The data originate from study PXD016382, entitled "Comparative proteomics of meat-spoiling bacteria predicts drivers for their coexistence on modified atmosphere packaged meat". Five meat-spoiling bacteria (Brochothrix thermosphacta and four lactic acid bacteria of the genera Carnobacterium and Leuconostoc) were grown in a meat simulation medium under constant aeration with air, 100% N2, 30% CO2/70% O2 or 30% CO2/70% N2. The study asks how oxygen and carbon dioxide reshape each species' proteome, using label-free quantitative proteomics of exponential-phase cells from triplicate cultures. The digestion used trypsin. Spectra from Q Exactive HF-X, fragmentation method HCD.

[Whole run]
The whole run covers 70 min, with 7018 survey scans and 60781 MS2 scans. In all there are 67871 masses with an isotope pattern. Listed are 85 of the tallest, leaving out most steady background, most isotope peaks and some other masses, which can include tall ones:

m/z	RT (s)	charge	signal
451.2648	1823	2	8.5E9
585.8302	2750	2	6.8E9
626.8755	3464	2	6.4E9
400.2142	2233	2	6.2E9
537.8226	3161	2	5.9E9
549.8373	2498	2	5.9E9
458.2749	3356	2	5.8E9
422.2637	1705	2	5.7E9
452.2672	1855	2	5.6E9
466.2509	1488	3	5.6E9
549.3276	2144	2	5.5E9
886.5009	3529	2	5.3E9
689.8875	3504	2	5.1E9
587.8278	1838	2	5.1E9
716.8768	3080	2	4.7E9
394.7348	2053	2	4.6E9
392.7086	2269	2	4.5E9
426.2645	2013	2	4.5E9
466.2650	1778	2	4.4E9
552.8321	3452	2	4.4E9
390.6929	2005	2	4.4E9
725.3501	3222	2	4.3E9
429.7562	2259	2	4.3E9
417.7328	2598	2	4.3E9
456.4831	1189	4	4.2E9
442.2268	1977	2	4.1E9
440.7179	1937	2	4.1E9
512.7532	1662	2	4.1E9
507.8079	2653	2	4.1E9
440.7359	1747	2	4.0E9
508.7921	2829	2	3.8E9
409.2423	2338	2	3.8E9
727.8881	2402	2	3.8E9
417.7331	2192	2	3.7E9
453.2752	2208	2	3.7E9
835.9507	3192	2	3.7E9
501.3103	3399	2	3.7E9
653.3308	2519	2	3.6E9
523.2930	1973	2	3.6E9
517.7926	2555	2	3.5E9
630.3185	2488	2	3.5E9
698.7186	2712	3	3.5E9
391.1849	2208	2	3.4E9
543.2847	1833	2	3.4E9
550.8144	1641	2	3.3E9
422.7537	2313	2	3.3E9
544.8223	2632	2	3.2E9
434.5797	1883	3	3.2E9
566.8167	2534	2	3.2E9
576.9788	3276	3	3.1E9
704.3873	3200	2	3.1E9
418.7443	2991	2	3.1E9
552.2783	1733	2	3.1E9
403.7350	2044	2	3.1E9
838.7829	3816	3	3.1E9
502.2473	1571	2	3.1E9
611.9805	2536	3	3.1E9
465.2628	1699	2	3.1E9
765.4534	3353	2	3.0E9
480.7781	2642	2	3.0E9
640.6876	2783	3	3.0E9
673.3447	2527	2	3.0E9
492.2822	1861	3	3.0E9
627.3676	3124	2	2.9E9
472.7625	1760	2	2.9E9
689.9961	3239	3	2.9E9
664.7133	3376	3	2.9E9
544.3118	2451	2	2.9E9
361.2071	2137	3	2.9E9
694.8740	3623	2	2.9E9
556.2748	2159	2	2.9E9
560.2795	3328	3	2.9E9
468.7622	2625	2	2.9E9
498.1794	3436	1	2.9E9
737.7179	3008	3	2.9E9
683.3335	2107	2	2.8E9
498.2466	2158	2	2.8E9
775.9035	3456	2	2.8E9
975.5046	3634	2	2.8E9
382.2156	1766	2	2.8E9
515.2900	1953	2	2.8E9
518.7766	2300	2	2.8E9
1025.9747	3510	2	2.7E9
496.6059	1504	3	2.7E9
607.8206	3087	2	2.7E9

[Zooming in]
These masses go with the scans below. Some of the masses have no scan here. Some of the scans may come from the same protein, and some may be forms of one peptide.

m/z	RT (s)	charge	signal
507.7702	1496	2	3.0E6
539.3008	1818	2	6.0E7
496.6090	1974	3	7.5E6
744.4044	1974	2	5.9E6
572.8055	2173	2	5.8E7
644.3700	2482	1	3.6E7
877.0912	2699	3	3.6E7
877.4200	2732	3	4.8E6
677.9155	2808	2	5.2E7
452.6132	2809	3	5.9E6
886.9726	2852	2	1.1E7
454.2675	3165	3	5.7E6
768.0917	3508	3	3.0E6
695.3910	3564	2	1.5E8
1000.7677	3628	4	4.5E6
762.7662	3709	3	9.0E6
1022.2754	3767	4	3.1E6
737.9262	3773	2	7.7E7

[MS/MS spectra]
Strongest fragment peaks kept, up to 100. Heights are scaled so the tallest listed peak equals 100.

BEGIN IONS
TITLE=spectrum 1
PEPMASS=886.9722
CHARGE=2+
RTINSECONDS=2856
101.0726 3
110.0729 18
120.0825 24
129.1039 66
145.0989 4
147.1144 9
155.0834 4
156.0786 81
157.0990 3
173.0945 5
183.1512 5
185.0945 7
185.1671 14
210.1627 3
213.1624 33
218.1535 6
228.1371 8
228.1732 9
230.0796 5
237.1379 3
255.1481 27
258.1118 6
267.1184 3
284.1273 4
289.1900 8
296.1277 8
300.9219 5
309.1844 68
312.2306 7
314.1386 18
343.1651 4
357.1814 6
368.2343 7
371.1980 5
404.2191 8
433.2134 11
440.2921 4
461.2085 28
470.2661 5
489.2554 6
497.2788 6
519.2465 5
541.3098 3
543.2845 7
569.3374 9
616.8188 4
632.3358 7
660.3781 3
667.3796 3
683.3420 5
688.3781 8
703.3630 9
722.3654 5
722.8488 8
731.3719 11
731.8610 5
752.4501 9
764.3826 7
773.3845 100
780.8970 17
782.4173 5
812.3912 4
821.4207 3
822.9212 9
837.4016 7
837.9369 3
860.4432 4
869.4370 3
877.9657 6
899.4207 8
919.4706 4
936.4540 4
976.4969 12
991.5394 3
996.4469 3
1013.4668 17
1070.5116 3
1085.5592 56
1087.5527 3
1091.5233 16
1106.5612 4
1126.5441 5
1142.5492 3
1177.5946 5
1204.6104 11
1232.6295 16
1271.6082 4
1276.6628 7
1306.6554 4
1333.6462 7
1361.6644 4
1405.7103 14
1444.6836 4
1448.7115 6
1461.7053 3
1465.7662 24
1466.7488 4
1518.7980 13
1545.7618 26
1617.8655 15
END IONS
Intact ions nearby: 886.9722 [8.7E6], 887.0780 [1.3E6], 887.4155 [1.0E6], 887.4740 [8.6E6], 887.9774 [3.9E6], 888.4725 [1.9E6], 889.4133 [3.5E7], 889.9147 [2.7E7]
ID: VLVQEIDGHDAVEIVH
How sure: confident
Protein: Bifunctional protein PyrR (pyrR, A0AB35FWY9)
Fragment annotation:
  101.0726 immonium Q
  110.0729 immonium H
  156.0786 y1
  185.1671 a2
  213.1624 b2
  237.1379 y2-H2O
  255.1481 y2
  312.2306 b3
  357.1814 internal VQE
  368.2343 y3
  371.1980 internal QEI
  440.2921 b4
  470.2661 internal LVQE
  497.2788 y4
  569.3374 b5
  667.3796 y6
  703.3630 b13(2+)
  722.8488 y13-NH3(2+)
  780.8970 y14(2+)
  782.4173 y7
  877.9657 precursor-H2O(2+)
  919.4706 y8
  976.4969 y9
  991.5394 b9
  1091.5233 y10
  1106.5612 b10
  1177.5946 b11
  1204.6104 y11
  1276.6628 b12
  1333.6462 y12
  1405.7103 b13
  1444.6836 y13-NH3
  1461.7053 y13
  1518.7980 b14
  1617.8655 b15
Likely co-fragmented peptide: KVPSEFPQEVLDDAAK/2 at m/z 886.97, with y1 147.1144, y2 218.1535, b2 228.1732, y3 289.1900, y4 404.2191, y5 519.2465, y6 632.3358, b6 688.3781, y8 860.4432, y10 1085.5592, y11 1232.6295, y13 1448.7115, y14 1545.7618

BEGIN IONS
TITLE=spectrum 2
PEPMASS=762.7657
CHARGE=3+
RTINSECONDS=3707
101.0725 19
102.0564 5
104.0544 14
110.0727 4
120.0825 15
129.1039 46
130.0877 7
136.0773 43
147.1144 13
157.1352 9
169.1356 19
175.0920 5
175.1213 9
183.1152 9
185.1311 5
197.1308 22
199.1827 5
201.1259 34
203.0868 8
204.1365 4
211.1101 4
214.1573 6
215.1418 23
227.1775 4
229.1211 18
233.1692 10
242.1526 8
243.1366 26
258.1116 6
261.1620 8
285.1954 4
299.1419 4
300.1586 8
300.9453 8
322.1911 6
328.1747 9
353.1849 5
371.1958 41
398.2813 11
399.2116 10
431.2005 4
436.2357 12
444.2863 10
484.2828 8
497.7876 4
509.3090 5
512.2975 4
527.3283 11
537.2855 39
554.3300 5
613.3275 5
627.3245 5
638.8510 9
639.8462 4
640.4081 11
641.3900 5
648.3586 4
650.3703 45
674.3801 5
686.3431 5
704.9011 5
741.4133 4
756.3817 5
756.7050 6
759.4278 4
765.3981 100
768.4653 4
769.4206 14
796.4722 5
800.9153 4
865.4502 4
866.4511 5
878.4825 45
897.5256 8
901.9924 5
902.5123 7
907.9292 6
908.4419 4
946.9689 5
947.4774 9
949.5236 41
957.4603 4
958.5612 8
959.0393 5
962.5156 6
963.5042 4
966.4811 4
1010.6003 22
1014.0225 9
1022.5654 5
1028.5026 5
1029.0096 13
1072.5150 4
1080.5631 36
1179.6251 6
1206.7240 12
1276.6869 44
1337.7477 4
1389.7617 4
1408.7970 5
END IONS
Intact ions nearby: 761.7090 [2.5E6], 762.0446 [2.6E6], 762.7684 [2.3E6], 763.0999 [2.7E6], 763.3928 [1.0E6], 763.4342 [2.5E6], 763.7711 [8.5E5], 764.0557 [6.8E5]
ID: LEQLEGVKIPVMAIDITNFR
How sure: confident
Protein: Bifunctional protein PyrR (pyrR, A0AB35FWY9)
Fragment annotation:
  101.0725 immonium Q
  102.0564 immonium E
  104.0544 immonium M
  120.0825 immonium F
  157.1352 internal AI-CO
  169.1356 internal PV-CO
  175.0920 internal MA-CO
  175.1213 y1
  185.1311 internal AI
  197.1308 internal PV
  201.1259 internal ID-CO
  203.0868 internal MA
  214.1573 internal QL-CO
  215.1418 a2
  229.1211 internal ID
  242.1526 internal QL
  243.1366 b2
  258.1116 internal EQ
  285.1954 internal GVK
  300.1586 internal LEG
  322.1911 y2
  328.1747 internal PVM
  353.1849 b3-H2O
  371.1958 b3
  398.2813 internal GVKI
  399.2116 internal PVMA
  431.2005 internal MAID
  436.2357 y3
  484.2828 b4
  512.2975 internal PVMAI
  537.2855 y4
  554.3300 b10(2+)
  613.3275 b5
  627.3245 internal PVMAID
  638.8510 y11(2+)
  650.3703 y5
  704.9011 b13(2+)
  765.3981 y6
  769.4206 b7
  878.4825 y7
  897.5256 b8
  949.5236 y8
  1010.6003 b9
  1080.5631 y9
  1179.6251 y10
  1206.7240 b11
  1276.6869 y11
  1389.7617 y12
  1408.7970 b13

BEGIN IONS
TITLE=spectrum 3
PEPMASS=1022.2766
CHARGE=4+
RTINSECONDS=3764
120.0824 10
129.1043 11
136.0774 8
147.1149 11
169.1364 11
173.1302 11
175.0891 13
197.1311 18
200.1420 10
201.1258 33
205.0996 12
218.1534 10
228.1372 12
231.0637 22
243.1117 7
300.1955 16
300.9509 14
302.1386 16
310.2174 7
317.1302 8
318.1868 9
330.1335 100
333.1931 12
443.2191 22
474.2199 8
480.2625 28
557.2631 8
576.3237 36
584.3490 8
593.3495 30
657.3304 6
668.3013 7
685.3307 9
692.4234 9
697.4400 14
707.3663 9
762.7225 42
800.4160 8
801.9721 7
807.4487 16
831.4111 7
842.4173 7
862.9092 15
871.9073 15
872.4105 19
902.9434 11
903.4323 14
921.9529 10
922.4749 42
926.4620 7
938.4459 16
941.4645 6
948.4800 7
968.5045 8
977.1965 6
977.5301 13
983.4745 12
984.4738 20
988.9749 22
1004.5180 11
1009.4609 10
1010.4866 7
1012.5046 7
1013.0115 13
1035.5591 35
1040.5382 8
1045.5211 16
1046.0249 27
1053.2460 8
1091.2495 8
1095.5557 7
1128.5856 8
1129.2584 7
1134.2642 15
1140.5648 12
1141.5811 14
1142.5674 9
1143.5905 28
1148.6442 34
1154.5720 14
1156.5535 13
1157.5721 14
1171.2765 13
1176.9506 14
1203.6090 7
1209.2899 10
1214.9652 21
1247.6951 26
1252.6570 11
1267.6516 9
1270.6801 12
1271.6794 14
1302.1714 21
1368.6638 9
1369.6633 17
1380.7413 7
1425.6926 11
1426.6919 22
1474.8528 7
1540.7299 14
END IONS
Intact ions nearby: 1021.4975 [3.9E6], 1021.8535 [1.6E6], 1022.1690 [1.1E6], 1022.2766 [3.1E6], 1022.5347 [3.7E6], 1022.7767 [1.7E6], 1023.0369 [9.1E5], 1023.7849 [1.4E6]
ID: DDVLNQEDNLGLNEEEKNNIADKNIVLIDDVLFTGR at M+1
How sure: possible
Other possibilities: DDVLNQEDNLGLN(deam)EEEKNNIADKNIVLIDDVLFTGR (unlikely); DDVLNQEDNLGLNEEEKNN(deam)IADKNIVLIDDVLFTGR (unlikely); DDVLNQEDNLGLNEEEKN(deam)NIADKNIVLIDDVLFTGR (unlikely)
Deamidation and a 13C precursor both add about 1 Da.
Protein: Bifunctional protein PyrR (pyrR, A0AB35FWY9)
Fragment annotation for the first candidate:
  120.0824 immonium F
  231.0637 b2
  302.1386 a3
  330.1335 b3
  333.1931 y3
  443.2191 b4
  480.2625 y4
  557.2631 b5
  576.3237 y5-NH3
  593.3495 y5
  657.3304 a6
  668.3013 b6-NH3
  685.3307 b6
  692.4234 y6
  801.9721 y14(2+)
  807.4487 y7
  922.4749 y8
  977.1965 y26(3+)
  977.5301 y26(3+) isotope
  1035.5591 y9
  1091.2495 y29(3+)
  1134.2642 y30(3+)
  1148.6442 y10
  1176.9506 y31(3+)
  1214.9652 y32(3+)
  1252.6570 y33(3+)
  1474.8528 y13

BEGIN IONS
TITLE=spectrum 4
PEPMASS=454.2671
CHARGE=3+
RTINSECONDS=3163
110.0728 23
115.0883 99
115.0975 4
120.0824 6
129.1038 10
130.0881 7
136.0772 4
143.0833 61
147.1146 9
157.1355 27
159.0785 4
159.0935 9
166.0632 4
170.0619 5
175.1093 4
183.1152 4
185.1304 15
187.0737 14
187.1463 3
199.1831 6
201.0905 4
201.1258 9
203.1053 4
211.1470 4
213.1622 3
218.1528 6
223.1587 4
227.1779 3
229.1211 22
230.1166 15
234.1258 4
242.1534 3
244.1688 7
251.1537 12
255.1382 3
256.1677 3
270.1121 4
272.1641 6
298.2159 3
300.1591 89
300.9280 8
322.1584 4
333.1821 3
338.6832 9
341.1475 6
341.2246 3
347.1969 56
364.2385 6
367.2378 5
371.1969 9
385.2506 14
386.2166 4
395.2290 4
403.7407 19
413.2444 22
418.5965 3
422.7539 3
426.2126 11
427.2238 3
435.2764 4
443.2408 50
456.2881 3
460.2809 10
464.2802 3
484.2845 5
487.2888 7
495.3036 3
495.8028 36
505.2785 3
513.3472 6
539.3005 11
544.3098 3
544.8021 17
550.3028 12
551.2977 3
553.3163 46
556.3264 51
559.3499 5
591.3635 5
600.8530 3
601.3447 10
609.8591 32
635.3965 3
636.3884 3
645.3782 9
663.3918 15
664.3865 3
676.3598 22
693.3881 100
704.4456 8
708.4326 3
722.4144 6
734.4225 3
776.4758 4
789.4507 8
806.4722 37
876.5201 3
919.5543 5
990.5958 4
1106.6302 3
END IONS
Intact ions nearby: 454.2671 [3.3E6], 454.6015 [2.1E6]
ID: AALDALIHIGRPN
How sure: confident
Protein: Bifunctional protein PyrR (pyrR, A0AB35FWY9)
Fragment annotation:
  110.0728 immonium H
  115.0883 a2
  143.0833 b2
  157.1355 internal AL-CO
  159.0785 internal DA-CO
  185.1304 internal AL
  187.0737 internal DA
  199.1831 internal LI-CO
  201.1258 internal LD-CO
  223.1587 internal IH-CO
  227.1779 internal LI
  229.1211 internal LD
  230.1166 y2
  251.1537 internal IH
  256.1677 b3
  298.2159 internal ALI
  300.1591 internal ALD
  338.6832 y6-NH3(2+)
  347.1969 y6(2+)
  364.2385 internal LIH
  371.1969 b4
  386.2166 y3
  395.2290 y7-NH3(2+)
  403.7407 y7(2+)
  413.2444 internal LDAL
  426.2126 y4-NH3
  435.2764 internal ALIH
  443.2408 y4
  460.2809 y8(2+)
  464.2802 internal HIGR
  487.2888 y9-NH3(2+)
  495.8028 y9(2+)
  539.3005 y5-NH3
  544.3098 y10-H2O(2+)
  544.8021 y10-NH3(2+)
  553.3163 y10(2+)
  556.3264 y5
  600.8530 y11-H2O(2+)
  601.3447 y11-NH3(2+)
  609.8591 y11(2+)
  645.3782 y12(2+)
  676.3598 y6-NH3
  693.3881 y6
  789.4507 y7-NH3
  806.4722 y7
  919.5543 y8
  990.5958 y9

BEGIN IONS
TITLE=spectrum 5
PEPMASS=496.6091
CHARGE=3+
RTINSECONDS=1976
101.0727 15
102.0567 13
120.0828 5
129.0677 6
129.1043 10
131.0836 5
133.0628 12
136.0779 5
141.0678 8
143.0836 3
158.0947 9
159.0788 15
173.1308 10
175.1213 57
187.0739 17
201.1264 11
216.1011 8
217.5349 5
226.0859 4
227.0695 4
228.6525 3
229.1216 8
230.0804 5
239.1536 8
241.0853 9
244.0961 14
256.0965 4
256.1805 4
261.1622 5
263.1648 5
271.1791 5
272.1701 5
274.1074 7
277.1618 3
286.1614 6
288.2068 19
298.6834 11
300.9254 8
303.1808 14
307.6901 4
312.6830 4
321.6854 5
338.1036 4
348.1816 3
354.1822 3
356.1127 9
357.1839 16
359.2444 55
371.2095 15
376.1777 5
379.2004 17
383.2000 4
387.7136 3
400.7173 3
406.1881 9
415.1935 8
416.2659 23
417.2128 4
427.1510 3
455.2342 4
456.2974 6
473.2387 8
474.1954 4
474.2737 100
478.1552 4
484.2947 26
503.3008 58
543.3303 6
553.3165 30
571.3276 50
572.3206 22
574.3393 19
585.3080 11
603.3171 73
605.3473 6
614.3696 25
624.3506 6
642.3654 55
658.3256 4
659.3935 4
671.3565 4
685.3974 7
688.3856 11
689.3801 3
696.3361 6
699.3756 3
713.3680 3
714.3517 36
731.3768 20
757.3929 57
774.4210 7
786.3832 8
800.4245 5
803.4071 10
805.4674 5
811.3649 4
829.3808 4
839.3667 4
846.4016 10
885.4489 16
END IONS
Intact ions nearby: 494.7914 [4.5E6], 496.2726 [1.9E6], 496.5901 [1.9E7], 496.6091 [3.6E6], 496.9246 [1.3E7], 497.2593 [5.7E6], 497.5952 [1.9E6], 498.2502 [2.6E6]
ID: TNKEVLDNASLQR
How sure: probable
Protein: Bifunctional protein PyrR (pyrR, A0AB35FWY9)
Fragment annotation:
  101.0727 immonium Q
  102.0567 immonium E
  158.0947 y1-NH3
  175.1213 y1
  216.1011 b2
  303.1808 y2
  400.7173 b7(2+)
  416.2659 y3
  455.2342 b4-H2O
  473.2387 b4
  503.3008 y4
  574.3393 y5
  671.3565 y6-NH3
  685.3974 b6
  688.3856 y6
  786.3832 y7-NH3
  800.4245 b7
  803.4071 y7
Likely co-fragmented peptide: VRDLSADQEDAIR/3 at m/z 496.59, with b2 256.1805, y2 288.2068, y3 359.2444, b3 371.2095, y4 474.2737, b4 484.2947, b5 571.3276, y5 603.3171, b6 642.3654, y6 731.3768, b7 757.3929, y7 846.4016, b8 885.4489

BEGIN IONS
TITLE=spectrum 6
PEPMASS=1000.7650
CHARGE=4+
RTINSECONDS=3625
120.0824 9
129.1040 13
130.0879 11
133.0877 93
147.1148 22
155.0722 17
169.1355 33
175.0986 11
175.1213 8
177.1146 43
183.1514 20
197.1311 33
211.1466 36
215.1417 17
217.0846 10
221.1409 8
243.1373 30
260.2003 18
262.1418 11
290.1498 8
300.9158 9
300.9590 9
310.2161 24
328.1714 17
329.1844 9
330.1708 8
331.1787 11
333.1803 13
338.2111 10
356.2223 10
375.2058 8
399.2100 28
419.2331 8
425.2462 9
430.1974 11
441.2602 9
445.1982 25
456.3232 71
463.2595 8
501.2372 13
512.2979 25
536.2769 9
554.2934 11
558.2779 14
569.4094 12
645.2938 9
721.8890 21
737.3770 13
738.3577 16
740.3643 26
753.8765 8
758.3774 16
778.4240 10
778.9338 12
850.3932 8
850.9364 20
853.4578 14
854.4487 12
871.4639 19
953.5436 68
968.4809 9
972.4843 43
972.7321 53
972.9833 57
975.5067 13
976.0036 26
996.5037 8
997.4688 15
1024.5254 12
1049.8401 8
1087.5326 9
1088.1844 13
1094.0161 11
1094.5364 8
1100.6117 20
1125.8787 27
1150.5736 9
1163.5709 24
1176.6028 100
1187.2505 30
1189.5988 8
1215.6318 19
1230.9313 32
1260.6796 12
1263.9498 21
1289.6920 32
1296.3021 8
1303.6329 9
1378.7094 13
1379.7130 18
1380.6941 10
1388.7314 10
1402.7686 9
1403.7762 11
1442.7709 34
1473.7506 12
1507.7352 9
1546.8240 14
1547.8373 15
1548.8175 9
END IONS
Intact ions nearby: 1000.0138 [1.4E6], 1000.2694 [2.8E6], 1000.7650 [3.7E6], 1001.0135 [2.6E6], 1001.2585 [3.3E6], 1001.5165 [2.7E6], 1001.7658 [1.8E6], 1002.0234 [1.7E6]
ID: IPVMAIDITNFRDDVLNQEDNLGLNEEEKNNIADK
How sure: probable
Protein: Bifunctional protein PyrR (pyrR, A0AB35FWY9)
Fragment annotation:
  120.0824 immonium F
  129.1040 y1-H2O
  130.0879 y1-NH3
  147.1148 y1
  183.1514 a2
  211.1466 b2
  262.1418 y2
  310.2161 b3
  328.1714 internal PVM
  329.1844 internal ITN
  333.1803 y3
  399.2100 internal PVMA
  441.2602 b4
  501.2372 internal EEKN
  512.2979 b5
  737.3770 y13(2+)
  850.9364 b15(2+)
  972.4843 y34(4+)
  972.7321 y34(4+) isotope
  972.9833 y17(2+)
  996.5037 precursor-NH3(4+)
  1049.8401 y27(3+)
  1087.5326 y28(3+)
  1094.0161 y19(2+)
  1125.8787 y29(3+)
  1150.5736 b20(2+)
  1163.5709 y30(3+)
  1187.2505 y31(3+)
  1189.5988 y10
  1215.6318 b11
  1230.9313 y32(3+)
  1263.9498 y33(3+)
  1296.3021 y34(3+)
  1303.6329 y11
  1473.7506 y13
Likely co-fragmented peptide: TDIDLPWEALDKVDEIK/2 at m/z 1000.53, with b2 217.0846, y2 260.2003, b3 330.1708, b4 445.1982, b5 558.2779, y12 1442.7709

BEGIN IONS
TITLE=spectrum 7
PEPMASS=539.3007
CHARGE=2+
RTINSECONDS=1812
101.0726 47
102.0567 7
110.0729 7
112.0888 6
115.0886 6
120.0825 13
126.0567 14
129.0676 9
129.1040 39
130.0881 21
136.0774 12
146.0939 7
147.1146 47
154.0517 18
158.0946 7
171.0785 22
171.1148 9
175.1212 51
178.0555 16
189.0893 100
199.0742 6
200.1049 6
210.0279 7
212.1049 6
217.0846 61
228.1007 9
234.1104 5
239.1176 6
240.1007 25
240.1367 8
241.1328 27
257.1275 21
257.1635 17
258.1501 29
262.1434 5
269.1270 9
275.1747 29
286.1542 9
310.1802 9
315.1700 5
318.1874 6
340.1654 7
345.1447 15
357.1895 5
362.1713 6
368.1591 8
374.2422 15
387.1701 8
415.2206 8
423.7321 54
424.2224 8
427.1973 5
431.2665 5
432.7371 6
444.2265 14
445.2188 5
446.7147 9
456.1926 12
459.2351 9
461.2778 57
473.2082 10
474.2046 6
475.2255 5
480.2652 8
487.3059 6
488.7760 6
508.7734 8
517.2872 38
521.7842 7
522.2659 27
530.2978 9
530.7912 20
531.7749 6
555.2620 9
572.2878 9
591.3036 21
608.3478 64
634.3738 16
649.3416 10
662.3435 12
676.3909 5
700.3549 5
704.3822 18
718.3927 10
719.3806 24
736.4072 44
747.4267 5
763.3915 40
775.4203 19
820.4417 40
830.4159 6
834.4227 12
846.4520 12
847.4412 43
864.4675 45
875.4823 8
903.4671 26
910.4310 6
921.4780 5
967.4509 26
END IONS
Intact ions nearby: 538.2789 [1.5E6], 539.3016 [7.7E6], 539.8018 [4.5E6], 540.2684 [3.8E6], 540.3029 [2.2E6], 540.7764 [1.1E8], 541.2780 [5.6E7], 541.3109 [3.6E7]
ID: TRGEFLAQR
How sure: confident
Protein: Bifunctional protein PyrR (pyrR, A0AB35FWY9)
Fragment annotation:
  101.0726 immonium Q
  102.0567 immonium E
  112.0888 immonium R-NH3
  120.0825 immonium F
  158.0946 y1-NH3
  175.1212 y1
  241.1328 b2-NH3
  286.1542 y2-NH3
  357.1895 y3-NH3
  427.1973 b4-NH3
  444.2265 b4
  480.2652 y8-NH3(2+)
  487.3059 y4
  488.7760 y8(2+)
  530.2978 precursor-H2O(2+)
  530.7912 precursor-NH3(2+)
  634.3738 y5
  676.3909 a6
  704.3822 b6
  747.4267 a7
  775.4203 b7
  820.4417 y7

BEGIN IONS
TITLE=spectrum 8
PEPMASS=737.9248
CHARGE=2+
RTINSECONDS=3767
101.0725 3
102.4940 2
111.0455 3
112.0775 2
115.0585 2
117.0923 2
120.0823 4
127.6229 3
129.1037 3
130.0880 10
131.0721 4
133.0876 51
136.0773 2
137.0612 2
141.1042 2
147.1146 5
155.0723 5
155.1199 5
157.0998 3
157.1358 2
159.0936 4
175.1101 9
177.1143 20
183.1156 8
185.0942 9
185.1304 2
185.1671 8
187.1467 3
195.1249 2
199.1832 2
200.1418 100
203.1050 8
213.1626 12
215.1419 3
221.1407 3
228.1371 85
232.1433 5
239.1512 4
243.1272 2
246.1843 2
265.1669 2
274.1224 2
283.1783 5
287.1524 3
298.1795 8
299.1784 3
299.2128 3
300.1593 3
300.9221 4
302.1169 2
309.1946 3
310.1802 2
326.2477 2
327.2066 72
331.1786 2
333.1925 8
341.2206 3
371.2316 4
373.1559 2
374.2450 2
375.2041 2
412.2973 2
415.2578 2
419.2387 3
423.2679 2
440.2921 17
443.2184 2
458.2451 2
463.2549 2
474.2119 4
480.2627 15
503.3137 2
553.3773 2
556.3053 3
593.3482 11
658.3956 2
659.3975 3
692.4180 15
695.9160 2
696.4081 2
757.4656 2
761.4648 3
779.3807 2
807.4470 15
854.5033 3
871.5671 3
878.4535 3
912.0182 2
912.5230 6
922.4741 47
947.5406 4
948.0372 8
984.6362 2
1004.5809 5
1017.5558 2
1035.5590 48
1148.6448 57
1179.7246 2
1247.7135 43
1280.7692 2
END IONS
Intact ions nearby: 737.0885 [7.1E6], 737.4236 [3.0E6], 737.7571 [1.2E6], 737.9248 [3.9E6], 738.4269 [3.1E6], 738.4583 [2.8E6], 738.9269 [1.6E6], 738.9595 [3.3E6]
ID: NIVLIDDVLFTGR
How sure: confident
Protein: Bifunctional protein PyrR (pyrR, A0AB35FWY9)
Fragment annotation:
  120.0823 immonium F
  185.1671 internal IV-CO
  200.1418 a2
  213.1626 internal IV
  228.1371 b2
  232.1433 y2
  299.2128 a3
  309.1946 b3-H2O
  310.1802 b3-NH3
  326.2477 internal IVL
  327.2066 b3
  333.1925 y3
  412.2973 a4
  423.2679 b4-NH3
  440.2921 b4
  443.2184 internal IDDV
  480.2627 y4
  553.3773 b5
  593.3482 y5
  692.4180 y6
  807.4470 y7
  922.4741 y8
  1017.5558 y9-H2O
  1035.5590 y9
  1148.6448 y10
  1247.7135 y11

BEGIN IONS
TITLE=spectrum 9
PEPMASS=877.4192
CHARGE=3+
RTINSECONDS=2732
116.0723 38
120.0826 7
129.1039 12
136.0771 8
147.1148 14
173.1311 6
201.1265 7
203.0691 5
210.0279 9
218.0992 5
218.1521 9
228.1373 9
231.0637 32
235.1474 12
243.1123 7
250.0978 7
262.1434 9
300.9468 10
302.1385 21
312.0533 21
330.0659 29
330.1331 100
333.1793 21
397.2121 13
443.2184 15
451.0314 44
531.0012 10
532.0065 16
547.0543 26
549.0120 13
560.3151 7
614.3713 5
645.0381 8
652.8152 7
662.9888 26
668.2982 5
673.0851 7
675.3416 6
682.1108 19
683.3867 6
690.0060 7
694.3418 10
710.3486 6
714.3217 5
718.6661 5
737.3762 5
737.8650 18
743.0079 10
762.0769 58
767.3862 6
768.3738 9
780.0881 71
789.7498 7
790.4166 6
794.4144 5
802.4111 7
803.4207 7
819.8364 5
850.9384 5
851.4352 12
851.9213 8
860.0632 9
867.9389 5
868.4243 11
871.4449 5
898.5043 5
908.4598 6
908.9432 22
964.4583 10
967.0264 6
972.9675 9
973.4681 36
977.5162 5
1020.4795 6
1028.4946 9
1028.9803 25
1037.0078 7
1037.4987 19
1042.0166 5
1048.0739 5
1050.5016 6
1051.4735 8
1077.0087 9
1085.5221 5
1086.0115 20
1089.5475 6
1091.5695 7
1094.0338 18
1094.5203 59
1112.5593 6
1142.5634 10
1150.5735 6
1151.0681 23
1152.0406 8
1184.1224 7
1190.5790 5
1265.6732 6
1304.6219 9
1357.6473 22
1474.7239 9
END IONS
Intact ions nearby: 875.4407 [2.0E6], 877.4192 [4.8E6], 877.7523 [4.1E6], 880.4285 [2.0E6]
Compared with scan 6, this peptide measures about 1369.80 Da lighter. Shared peaks include that scan's y1, y2 and y3.
ID: DDVLNQEDNLGLNEEEKN(deam)NIADK
How sure: probable
Other possibilities: DDVLNQEDNLGLNEEEKNN(deam)IADK (unlikely)
Too few site-determining ions to place the modification firmly.
Protein: Bifunctional protein PyrR (pyrR, A0AB35FWY9)
Fragment annotation for the first candidate:
  129.1039 y1-H2O
  147.1148 y1
  203.0691 a2
  231.0637 b2
  262.1434 y2
  302.1385 a3
  330.1331 b3
  333.1793 y3
  443.2184 b4
  560.3151 y5
  652.8152 y11(2+)
  668.2982 b6-NH3
  675.3416 y6
  737.8650 y13(2+)
  794.4144 y14(2+)
  851.4352 y15(2+)
  908.9432 y16(2+)
  964.4583 y17-H2O(2+)
  973.4681 y17(2+)
  1028.4946 y18-H2O(2+)
  1028.9803 y18-NH3(2+)
  1037.4987 y18(2+)
  1085.5221 y19-H2O(2+)
  1086.0115 y19-NH3(2+)
  1094.5203 y19(2+)
  1151.0681 y20(2+)
  1190.5790 y10
  1304.6219 y11
  1474.7239 y13

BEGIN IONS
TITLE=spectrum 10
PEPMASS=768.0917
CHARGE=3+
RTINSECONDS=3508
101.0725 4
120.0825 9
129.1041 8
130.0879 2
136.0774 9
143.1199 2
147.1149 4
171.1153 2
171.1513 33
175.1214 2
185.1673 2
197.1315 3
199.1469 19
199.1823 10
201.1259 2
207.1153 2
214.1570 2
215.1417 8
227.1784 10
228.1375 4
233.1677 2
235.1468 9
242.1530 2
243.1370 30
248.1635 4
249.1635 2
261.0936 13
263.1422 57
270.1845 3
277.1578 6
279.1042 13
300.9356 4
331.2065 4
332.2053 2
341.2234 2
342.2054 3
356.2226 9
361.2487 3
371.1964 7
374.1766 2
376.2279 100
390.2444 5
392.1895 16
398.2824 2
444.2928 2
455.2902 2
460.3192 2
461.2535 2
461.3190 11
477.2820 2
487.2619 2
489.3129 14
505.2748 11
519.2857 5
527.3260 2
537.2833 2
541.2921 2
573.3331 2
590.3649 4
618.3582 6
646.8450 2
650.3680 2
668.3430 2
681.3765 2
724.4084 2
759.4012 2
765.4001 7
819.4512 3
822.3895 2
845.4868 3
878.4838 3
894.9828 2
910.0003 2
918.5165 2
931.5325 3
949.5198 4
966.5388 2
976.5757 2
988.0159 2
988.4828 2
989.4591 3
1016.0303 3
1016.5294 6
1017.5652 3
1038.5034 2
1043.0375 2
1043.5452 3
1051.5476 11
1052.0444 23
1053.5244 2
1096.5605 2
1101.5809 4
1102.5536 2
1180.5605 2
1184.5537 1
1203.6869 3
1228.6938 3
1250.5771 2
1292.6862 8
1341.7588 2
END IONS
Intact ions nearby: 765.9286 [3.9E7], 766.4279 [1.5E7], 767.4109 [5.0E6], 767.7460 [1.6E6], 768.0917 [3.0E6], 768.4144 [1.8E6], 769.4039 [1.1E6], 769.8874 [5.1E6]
Compared with scan 2, this peptide measures about 15.98 Da heavier. The peaks in common include that scan's b2, b3, y1, y4, y5, y6, y7 and y8. Moved by the same mass, divided by the ion's charge: scan 2's y9 to 1096.5605, y11 to 1292.6862, y11(2+) to 646.8450.
ID: LEQLEGVKIPVM(ox)AIDITNFR
How sure: probable
Protein: Bifunctional protein PyrR (pyrR, A0AB35FWY9)
Fragment annotation:
  101.0725 immonium Q
  120.0825 immonium F
  175.1214 y1
  215.1417 a2
  243.1370 b2
  371.1964 b3
  537.2833 y4
  646.8450 y11(2+)
  650.3680 y5
  765.4001 y6
  845.4868 y15(2+)
  878.4838 y7
  910.0003 y16(2+)
  949.5198 y8
  966.5388 y17(2+)
  1096.5605 y9
  1292.6862 y11

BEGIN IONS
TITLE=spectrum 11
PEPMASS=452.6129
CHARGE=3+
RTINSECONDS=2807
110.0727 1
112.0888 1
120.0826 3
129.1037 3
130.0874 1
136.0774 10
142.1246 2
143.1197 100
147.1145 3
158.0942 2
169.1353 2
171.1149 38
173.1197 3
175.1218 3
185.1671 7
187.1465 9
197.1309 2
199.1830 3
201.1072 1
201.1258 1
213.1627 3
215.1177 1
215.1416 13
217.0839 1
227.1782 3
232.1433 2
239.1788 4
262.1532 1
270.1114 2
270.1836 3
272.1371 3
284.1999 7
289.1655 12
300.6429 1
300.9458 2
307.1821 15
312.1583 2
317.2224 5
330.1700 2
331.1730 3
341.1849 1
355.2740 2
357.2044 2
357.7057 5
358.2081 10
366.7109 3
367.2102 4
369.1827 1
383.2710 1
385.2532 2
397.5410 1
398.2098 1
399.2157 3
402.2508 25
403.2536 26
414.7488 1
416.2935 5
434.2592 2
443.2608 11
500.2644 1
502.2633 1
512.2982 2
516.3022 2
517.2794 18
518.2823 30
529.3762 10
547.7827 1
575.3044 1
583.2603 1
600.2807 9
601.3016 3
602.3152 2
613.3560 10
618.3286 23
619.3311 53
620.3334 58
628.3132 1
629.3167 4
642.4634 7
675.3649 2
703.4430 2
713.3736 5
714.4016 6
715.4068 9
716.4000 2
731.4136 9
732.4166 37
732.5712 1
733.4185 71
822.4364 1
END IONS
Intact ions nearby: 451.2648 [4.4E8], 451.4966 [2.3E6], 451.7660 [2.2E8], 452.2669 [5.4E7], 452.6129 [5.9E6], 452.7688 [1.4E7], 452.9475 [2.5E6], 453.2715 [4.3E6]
ID: NKGGQDLILVGIK at M+1
How sure: probable
Protein: Bifunctional protein PyrR (pyrR, A0AB35FWY9)
Fragment annotation:
  129.1037 y1-H2O
  130.0874 y1-NH3
  147.1145 y1
  300.6429 b6(2+)
  317.2224 y3
  416.2935 y4
  529.3762 y5
  583.2603 b6-NH3
  600.2807 b6
  642.4634 y6
  713.3736 b7

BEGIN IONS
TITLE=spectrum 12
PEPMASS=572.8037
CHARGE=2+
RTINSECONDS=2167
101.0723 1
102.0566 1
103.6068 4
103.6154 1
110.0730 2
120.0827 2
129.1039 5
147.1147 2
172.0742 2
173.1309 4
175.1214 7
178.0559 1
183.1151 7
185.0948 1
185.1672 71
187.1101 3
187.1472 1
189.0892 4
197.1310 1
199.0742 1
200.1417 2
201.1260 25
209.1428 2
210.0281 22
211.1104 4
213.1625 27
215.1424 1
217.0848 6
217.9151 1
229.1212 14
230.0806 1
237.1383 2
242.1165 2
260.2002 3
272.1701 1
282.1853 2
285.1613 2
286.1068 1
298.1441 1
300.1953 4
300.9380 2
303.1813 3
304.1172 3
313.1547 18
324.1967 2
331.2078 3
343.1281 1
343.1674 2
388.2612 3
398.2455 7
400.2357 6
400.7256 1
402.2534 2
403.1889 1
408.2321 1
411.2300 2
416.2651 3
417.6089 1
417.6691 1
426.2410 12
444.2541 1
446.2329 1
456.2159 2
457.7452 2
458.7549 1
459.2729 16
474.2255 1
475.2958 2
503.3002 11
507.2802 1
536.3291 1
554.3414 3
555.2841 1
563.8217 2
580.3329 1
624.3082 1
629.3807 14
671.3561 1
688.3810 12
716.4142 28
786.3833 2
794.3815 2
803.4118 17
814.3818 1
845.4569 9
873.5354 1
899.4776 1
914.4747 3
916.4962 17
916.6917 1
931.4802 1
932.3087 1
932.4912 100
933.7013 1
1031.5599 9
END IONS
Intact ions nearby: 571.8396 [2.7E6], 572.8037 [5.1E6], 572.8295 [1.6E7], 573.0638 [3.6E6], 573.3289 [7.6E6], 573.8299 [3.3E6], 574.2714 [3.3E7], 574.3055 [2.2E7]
Relative to scan 5, this peptide measures about 343.21 Da lighter. Recurring here: that scan's y1, y2, y3, y4, y6 and y7.
ID: EVLDNASLQR
How sure: probable
Protein: Bifunctional protein PyrR (pyrR, A0AB35FWY9)
Fragment annotation:
  101.0723 immonium Q
  102.0566 a1
  175.1214 y1
  201.1260 a2
  211.1104 b2-H2O
  229.1212 b2
  303.1813 y2
  324.1967 b3-H2O
  343.1674 internal LDN
  416.2651 y3
  458.7549 y8(2+)
  503.3002 y4
  624.3082 b6-H2O
  671.3561 y6-NH3
  688.3810 y6
  786.3833 y7-NH3
  803.4118 y7
  899.4776 y8-NH3
  916.4962 y8

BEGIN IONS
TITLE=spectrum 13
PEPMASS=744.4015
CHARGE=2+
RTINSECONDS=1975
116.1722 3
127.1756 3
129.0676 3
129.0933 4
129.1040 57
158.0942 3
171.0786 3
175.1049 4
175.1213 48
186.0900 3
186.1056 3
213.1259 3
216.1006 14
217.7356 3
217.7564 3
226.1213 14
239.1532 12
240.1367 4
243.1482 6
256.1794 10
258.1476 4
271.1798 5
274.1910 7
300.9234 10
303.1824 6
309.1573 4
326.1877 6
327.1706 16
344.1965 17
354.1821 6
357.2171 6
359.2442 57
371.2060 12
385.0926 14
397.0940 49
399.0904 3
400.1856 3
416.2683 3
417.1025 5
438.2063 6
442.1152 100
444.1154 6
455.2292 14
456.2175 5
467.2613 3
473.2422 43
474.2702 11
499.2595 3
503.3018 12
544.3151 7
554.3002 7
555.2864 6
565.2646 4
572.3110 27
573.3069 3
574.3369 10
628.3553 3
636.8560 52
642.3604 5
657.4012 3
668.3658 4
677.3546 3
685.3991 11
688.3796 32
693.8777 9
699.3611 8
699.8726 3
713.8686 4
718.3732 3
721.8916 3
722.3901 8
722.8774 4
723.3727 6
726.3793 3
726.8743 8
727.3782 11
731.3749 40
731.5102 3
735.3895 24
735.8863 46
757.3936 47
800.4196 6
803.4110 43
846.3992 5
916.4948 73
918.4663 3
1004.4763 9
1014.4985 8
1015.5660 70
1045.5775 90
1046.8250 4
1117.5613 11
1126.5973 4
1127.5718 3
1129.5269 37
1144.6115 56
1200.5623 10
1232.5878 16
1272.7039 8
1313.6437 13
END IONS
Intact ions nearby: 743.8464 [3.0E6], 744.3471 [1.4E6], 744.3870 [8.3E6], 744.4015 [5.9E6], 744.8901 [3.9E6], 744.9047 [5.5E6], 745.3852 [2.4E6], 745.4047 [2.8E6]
Same neutral mass as scan 5, in a different charge state and at about the same time. The peaks in common include that scan's b7, y1, y2, y3, y4, y5, y6 and y7.
ID: TNKEVLDNASLQR
How sure: confident
Protein: Bifunctional protein PyrR (pyrR, A0AB35FWY9)
Fragment annotation:
  158.0942 y1-NH3
  175.1213 y1
  186.0900 internal NA
  216.1006 b2
  240.1367 internal KE-H2O
  243.1482 internal NK
  258.1476 internal KE
  303.1824 y2
  326.1877 b3-H2O
  327.1706 b3-NH3
  344.1965 b3
  357.2171 internal KEV
  416.2683 y3
  455.2292 b4-H2O
  456.2175 b4-NH3
  473.2422 b4
  503.3018 y4
  544.3151 a5
  554.3002 b5-H2O
  555.2864 b5-NH3
  572.3110 b5
  574.3369 y5
  636.8560 y11(2+)
  657.4012 a6
  668.3658 b6-NH3
  685.3991 b6
  688.3796 y6
  693.8777 y12(2+)
  735.3895 precursor-H2O(2+)
  735.8863 precursor-NH3(2+)
  800.4196 b7
  803.4110 y7
  916.4948 y8
  1015.5660 y9
  1126.5973 y10-H2O
  1127.5718 y10-NH3
  1144.6115 y10
  1272.7039 y11
Likely co-fragmented peptide: VRDLSADQEDAIR/2 at m/z 744.39, with b2 256.1794, y3 359.2442, b3 371.2060, y4 474.2702, b6 642.3604, y6 731.3749, b7 757.3936, y9 1004.4763, b9 1014.4985, y10 1117.5613, b10 1129.5269, b11 1200.5623, y11 1232.5878, b12 1313.6437

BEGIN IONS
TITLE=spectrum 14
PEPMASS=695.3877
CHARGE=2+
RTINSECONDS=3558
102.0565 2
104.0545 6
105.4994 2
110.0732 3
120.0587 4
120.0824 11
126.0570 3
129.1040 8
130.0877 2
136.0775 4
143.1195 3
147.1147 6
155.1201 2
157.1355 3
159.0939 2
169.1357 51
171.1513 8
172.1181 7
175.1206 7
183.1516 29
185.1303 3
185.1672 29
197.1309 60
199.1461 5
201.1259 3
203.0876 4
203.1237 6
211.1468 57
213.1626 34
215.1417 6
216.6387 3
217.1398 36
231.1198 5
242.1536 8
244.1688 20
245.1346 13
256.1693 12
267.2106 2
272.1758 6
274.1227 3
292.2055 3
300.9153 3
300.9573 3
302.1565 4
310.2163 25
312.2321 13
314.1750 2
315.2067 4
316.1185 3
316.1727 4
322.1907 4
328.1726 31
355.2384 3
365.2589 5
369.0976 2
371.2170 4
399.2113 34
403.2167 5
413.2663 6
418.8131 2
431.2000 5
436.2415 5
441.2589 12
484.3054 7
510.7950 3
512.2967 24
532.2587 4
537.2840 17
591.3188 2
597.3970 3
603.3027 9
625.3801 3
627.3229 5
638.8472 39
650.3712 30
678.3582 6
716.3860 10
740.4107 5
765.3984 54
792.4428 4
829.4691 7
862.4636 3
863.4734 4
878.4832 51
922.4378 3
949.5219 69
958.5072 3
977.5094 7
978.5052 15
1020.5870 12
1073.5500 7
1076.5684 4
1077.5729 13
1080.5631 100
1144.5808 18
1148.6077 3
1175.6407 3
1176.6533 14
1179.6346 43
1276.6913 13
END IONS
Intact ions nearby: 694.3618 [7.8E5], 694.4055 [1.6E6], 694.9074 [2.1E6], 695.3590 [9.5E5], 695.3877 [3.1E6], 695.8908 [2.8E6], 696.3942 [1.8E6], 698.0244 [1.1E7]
Against scan 2, the neutral mass is about 896.51 Da lighter. Recurring here: that scan's y5, y6, y7, y8, y9, y10, y11 and y11(2+). Moved by the same mass: scan 2's b11 to 310.2163 (b3 here).
ID: IPVMAIDITNFR
How sure: confident
Protein: Bifunctional protein PyrR (pyrR, A0AB35FWY9)
Fragment annotation:
  104.0545 immonium M
  120.0824 immonium F
  157.1355 internal AI-CO
  169.1357 internal PV-CO
  175.1206 y1
  183.1516 a2
  185.1303 internal AI
  197.1309 internal PV
  203.0876 internal MA
  203.1237 internal VM-CO
  211.1468 b2
  215.1417 internal IT
  231.1198 internal VM
  292.2055 b3-H2O
  302.1565 internal VMA
  310.2163 b3
  322.1907 y2
  328.1726 internal PVM
  399.2113 internal PVMA
  413.2663 a4
  441.2589 b4
  512.2967 b5
  537.2840 y4
  625.3801 b6
  627.3229 internal PVMAID
  638.8472 y11(2+)
  650.3712 y5
  740.4107 b7
  765.3984 y6
  878.4832 y7
  949.5219 y8
  1080.5631 y9
  1179.6346 y10
  1276.6913 y11
Likely co-fragmented peptide: MIADELLAEMPR/2 at m/z 694.86, with b2 245.1346, y2 272.1758, b3 316.1727, y3 403.2167, b4 431.2000, y4 532.2587, y5 603.3027, y6 716.3860, y7 829.4691, y9 1073.5500, y10 1144.5808

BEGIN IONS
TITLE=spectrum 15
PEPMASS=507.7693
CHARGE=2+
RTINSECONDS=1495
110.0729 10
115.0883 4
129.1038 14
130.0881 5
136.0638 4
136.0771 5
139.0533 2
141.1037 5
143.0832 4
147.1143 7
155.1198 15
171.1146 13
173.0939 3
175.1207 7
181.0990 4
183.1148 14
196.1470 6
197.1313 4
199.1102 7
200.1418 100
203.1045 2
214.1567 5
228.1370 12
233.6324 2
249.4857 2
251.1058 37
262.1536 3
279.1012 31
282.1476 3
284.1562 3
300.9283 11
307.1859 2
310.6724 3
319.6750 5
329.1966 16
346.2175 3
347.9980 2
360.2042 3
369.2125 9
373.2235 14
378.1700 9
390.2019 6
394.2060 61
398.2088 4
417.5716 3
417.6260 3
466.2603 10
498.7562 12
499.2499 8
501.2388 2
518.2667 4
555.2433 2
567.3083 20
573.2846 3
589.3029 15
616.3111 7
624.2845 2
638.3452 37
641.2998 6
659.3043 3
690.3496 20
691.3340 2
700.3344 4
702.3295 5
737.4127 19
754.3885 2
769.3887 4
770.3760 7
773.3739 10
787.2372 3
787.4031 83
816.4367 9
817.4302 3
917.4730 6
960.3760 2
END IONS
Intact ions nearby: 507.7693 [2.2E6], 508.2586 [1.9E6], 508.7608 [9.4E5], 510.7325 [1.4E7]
ID: NIPTAQNEK
How sure: confident
Protein: Bifunctional protein PyrR (pyrR, A0AB35FWY9)
Fragment annotation:
  129.1038 y1-H2O
  130.0881 y1-NH3
  147.1143 y1
  171.1146 internal PT-CO
  173.0939 internal TA
  181.0990 internal PT-H2O
  199.1102 internal PT
  200.1418 a2
  228.1370 b2
  390.2019 y3
  394.2060 y7(2+)
  398.2088 internal PTAQ
  501.2388 y4-NH3
  518.2667 y4
  589.3029 y5
  641.2998 internal PTAQNE
  690.3496 y6
  769.3887 y7-H2O
  770.3760 y7-NH3
  787.4031 y7
Likely co-fragmented peptide: DYVATHPGR/2 at m/z 508.26, with y1 175.1207, b2 279.1012, y3 329.1966, b3 378.1700, y4 466.2603, y5 567.3083, y6 638.3452, y7 737.4127

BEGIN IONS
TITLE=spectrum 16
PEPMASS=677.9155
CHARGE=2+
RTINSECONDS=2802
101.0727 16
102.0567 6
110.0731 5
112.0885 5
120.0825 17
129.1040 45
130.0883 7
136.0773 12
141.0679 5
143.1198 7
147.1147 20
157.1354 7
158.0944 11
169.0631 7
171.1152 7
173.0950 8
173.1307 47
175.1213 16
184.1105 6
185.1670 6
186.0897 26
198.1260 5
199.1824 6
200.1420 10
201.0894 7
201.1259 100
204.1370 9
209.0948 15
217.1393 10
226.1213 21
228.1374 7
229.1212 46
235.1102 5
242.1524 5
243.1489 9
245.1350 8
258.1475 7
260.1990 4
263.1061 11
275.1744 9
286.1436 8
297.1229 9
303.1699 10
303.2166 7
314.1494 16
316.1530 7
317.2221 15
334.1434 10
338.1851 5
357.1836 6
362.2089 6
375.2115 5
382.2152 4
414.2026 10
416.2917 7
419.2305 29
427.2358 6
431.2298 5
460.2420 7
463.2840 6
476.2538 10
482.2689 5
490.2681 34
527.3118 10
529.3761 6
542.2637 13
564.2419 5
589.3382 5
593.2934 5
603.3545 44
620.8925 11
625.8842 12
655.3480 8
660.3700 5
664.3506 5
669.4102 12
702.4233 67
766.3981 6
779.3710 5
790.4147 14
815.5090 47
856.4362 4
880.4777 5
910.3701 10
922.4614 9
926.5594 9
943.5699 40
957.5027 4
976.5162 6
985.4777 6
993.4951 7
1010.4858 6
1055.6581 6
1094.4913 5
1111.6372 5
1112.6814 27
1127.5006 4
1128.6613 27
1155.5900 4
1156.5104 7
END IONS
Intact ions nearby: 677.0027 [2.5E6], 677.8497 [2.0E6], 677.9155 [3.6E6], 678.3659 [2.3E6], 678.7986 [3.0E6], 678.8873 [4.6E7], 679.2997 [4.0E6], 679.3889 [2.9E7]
ID: NKGGQDLILVGIK
How sure: probable
Protein: Bifunctional protein PyrR (pyrR, A0AB35FWY9)
Fragment annotation:
  101.0727 immonium Q
  129.1040 y1-H2O
  130.0883 y1-NH3
  147.1147 y1
  226.1213 b2-NH3
  243.1489 b2
  260.1990 y2
  317.2221 y3
  357.1836 b7(2+)
  416.2917 y4
  529.3761 y5
  620.8925 y12(2+)
  1055.6581 y10
  1112.6814 y11
Likely co-fragmented peptide: DIGQQIVLAGSAGK/2 at m/z 678.89, with y2 204.1370, b2 229.1212, y3 275.1744, b3 286.1436, y4 362.2089, b4 414.2026, y5 419.2305, y6 490.2681, b5 542.2637, y7 603.3545, b6 655.3480, y8 702.4233, y9 815.5090, y10 943.5699

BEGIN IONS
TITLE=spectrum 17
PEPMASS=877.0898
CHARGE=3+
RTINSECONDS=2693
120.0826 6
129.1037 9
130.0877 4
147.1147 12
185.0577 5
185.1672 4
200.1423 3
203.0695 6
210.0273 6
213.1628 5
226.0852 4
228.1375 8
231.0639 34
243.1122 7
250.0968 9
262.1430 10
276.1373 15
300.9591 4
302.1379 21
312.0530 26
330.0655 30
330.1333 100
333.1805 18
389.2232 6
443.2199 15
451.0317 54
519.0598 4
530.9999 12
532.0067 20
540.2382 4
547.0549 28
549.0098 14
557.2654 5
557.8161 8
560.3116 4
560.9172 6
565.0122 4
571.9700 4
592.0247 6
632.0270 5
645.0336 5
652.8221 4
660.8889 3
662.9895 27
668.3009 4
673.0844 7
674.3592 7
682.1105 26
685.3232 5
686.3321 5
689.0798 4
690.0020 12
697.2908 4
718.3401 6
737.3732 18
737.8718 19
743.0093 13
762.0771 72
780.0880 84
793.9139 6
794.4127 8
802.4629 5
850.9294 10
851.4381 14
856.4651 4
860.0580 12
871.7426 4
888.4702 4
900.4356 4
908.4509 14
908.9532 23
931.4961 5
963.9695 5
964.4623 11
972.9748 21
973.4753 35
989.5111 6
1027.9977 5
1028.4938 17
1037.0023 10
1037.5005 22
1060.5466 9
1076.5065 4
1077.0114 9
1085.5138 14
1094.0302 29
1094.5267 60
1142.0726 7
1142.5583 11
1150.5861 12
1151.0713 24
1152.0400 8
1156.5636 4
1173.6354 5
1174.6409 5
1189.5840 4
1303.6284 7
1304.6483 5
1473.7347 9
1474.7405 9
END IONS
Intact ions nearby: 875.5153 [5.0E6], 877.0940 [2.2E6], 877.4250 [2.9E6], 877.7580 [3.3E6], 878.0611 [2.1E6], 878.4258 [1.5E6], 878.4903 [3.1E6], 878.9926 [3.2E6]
Against scan 9, the neutral mass is about 0.99 Da lighter. Shared peaks include scan 9's b2, b3, b4, y1, y2, y3 and y5. Shifted by that mass, divided by the ion's charge: that scan's y6 to 674.3592, y10 to 1189.5840, y11 to 1303.6284, y13 to 1473.7347, y13(2+) to 737.3732.
ID: DDVLNQEDNLGLNEEEKNNIADK
How sure: confident
Protein: Bifunctional protein PyrR (pyrR, A0AB35FWY9)
Fragment annotation:
  129.1037 y1-H2O
  130.0877 y1-NH3
  147.1147 y1
  203.0695 a2
  231.0639 b2
  262.1430 y2
  302.1379 a3
  330.1333 b3
  333.1805 y3
  443.2199 b4
  540.2382 b5-NH3
  557.2654 b5
  560.3116 y5
  668.3009 b6-NH3
  674.3592 y6
  685.3232 b6
  737.3732 y13(2+)
  737.8718 y13(2+) isotope
  793.9139 y14(2+)
  794.4127 y14(2+) isotope
  850.9294 y15(2+)
  851.4381 y15(2+) isotope
  908.4509 y16(2+)
  908.9532 y16(2+) isotope
  931.4961 y8
  963.9695 y17-H2O(2+)
  964.4623 y17-NH3(2+)
  972.9748 y17(2+)
  973.4753 y17(2+) isotope
  1027.9977 y18-H2O(2+)
  1028.4938 y18-NH3(2+)
  1037.0023 y18(2+)
  1037.5005 y18(2+) isotope
  1060.5466 y9
  1085.5138 y19-NH3(2+)
  1094.0302 y19(2+)
  1094.5267 y19(2+) isotope
  1189.5840 y10
  1303.6284 y11
  1473.7347 y13
  1474.7405 y13 isotope

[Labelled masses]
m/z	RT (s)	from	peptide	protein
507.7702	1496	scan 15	NIPTAQNEK	pyrR
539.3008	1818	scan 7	TRGEFLAQR	pyrR
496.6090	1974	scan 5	TNKEVLDNASLQR	pyrR
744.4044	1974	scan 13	TNKEVLDNASLQR	pyrR
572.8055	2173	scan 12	EVLDNASLQR	pyrR
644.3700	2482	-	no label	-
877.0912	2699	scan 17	DDVLNQEDNLGLNEEEKNNIADK	pyrR
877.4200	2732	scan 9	DDVLNQEDNLGLNEEEKN(deam)NIADK (site uncertain)	pyrR
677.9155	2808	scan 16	NKGGQDLILVGIK	pyrR
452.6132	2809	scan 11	NKGGQDLILVGIK at M+1	pyrR
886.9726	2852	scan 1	VLVQEIDGHDAVEIVH	pyrR
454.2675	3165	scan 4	AALDALIHIGRPN	pyrR
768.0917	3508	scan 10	LEQLEGVKIPVM(ox)AIDITNFR	pyrR
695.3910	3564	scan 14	IPVMAIDITNFR	pyrR
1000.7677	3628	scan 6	IPVMAIDITNFRDDVLNQEDNLGLNEEEKNNIADK	pyrR
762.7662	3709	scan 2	LEQLEGVKIPVMAIDITNFR	pyrR
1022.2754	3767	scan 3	DDVLNQEDNLGLNEEEKNNIADKNIVLIDDVLFTGR at M+1 (uncertain)	pyrR
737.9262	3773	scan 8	NIVLIDDVLFTGR	pyrR

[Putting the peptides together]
- Scans 1, 2, 3, 4, 5, 6, 7, 8, 9, 10, 11, 12, 13, 14, 15, 16 and 17: 13 peptides of Bifunctional protein PyrR (pyrR, A0AB35FWY9). These scans cover residues 2-14, 27-48, 53-108, 112-124, 149-157 and 160-175 of its 175 residues.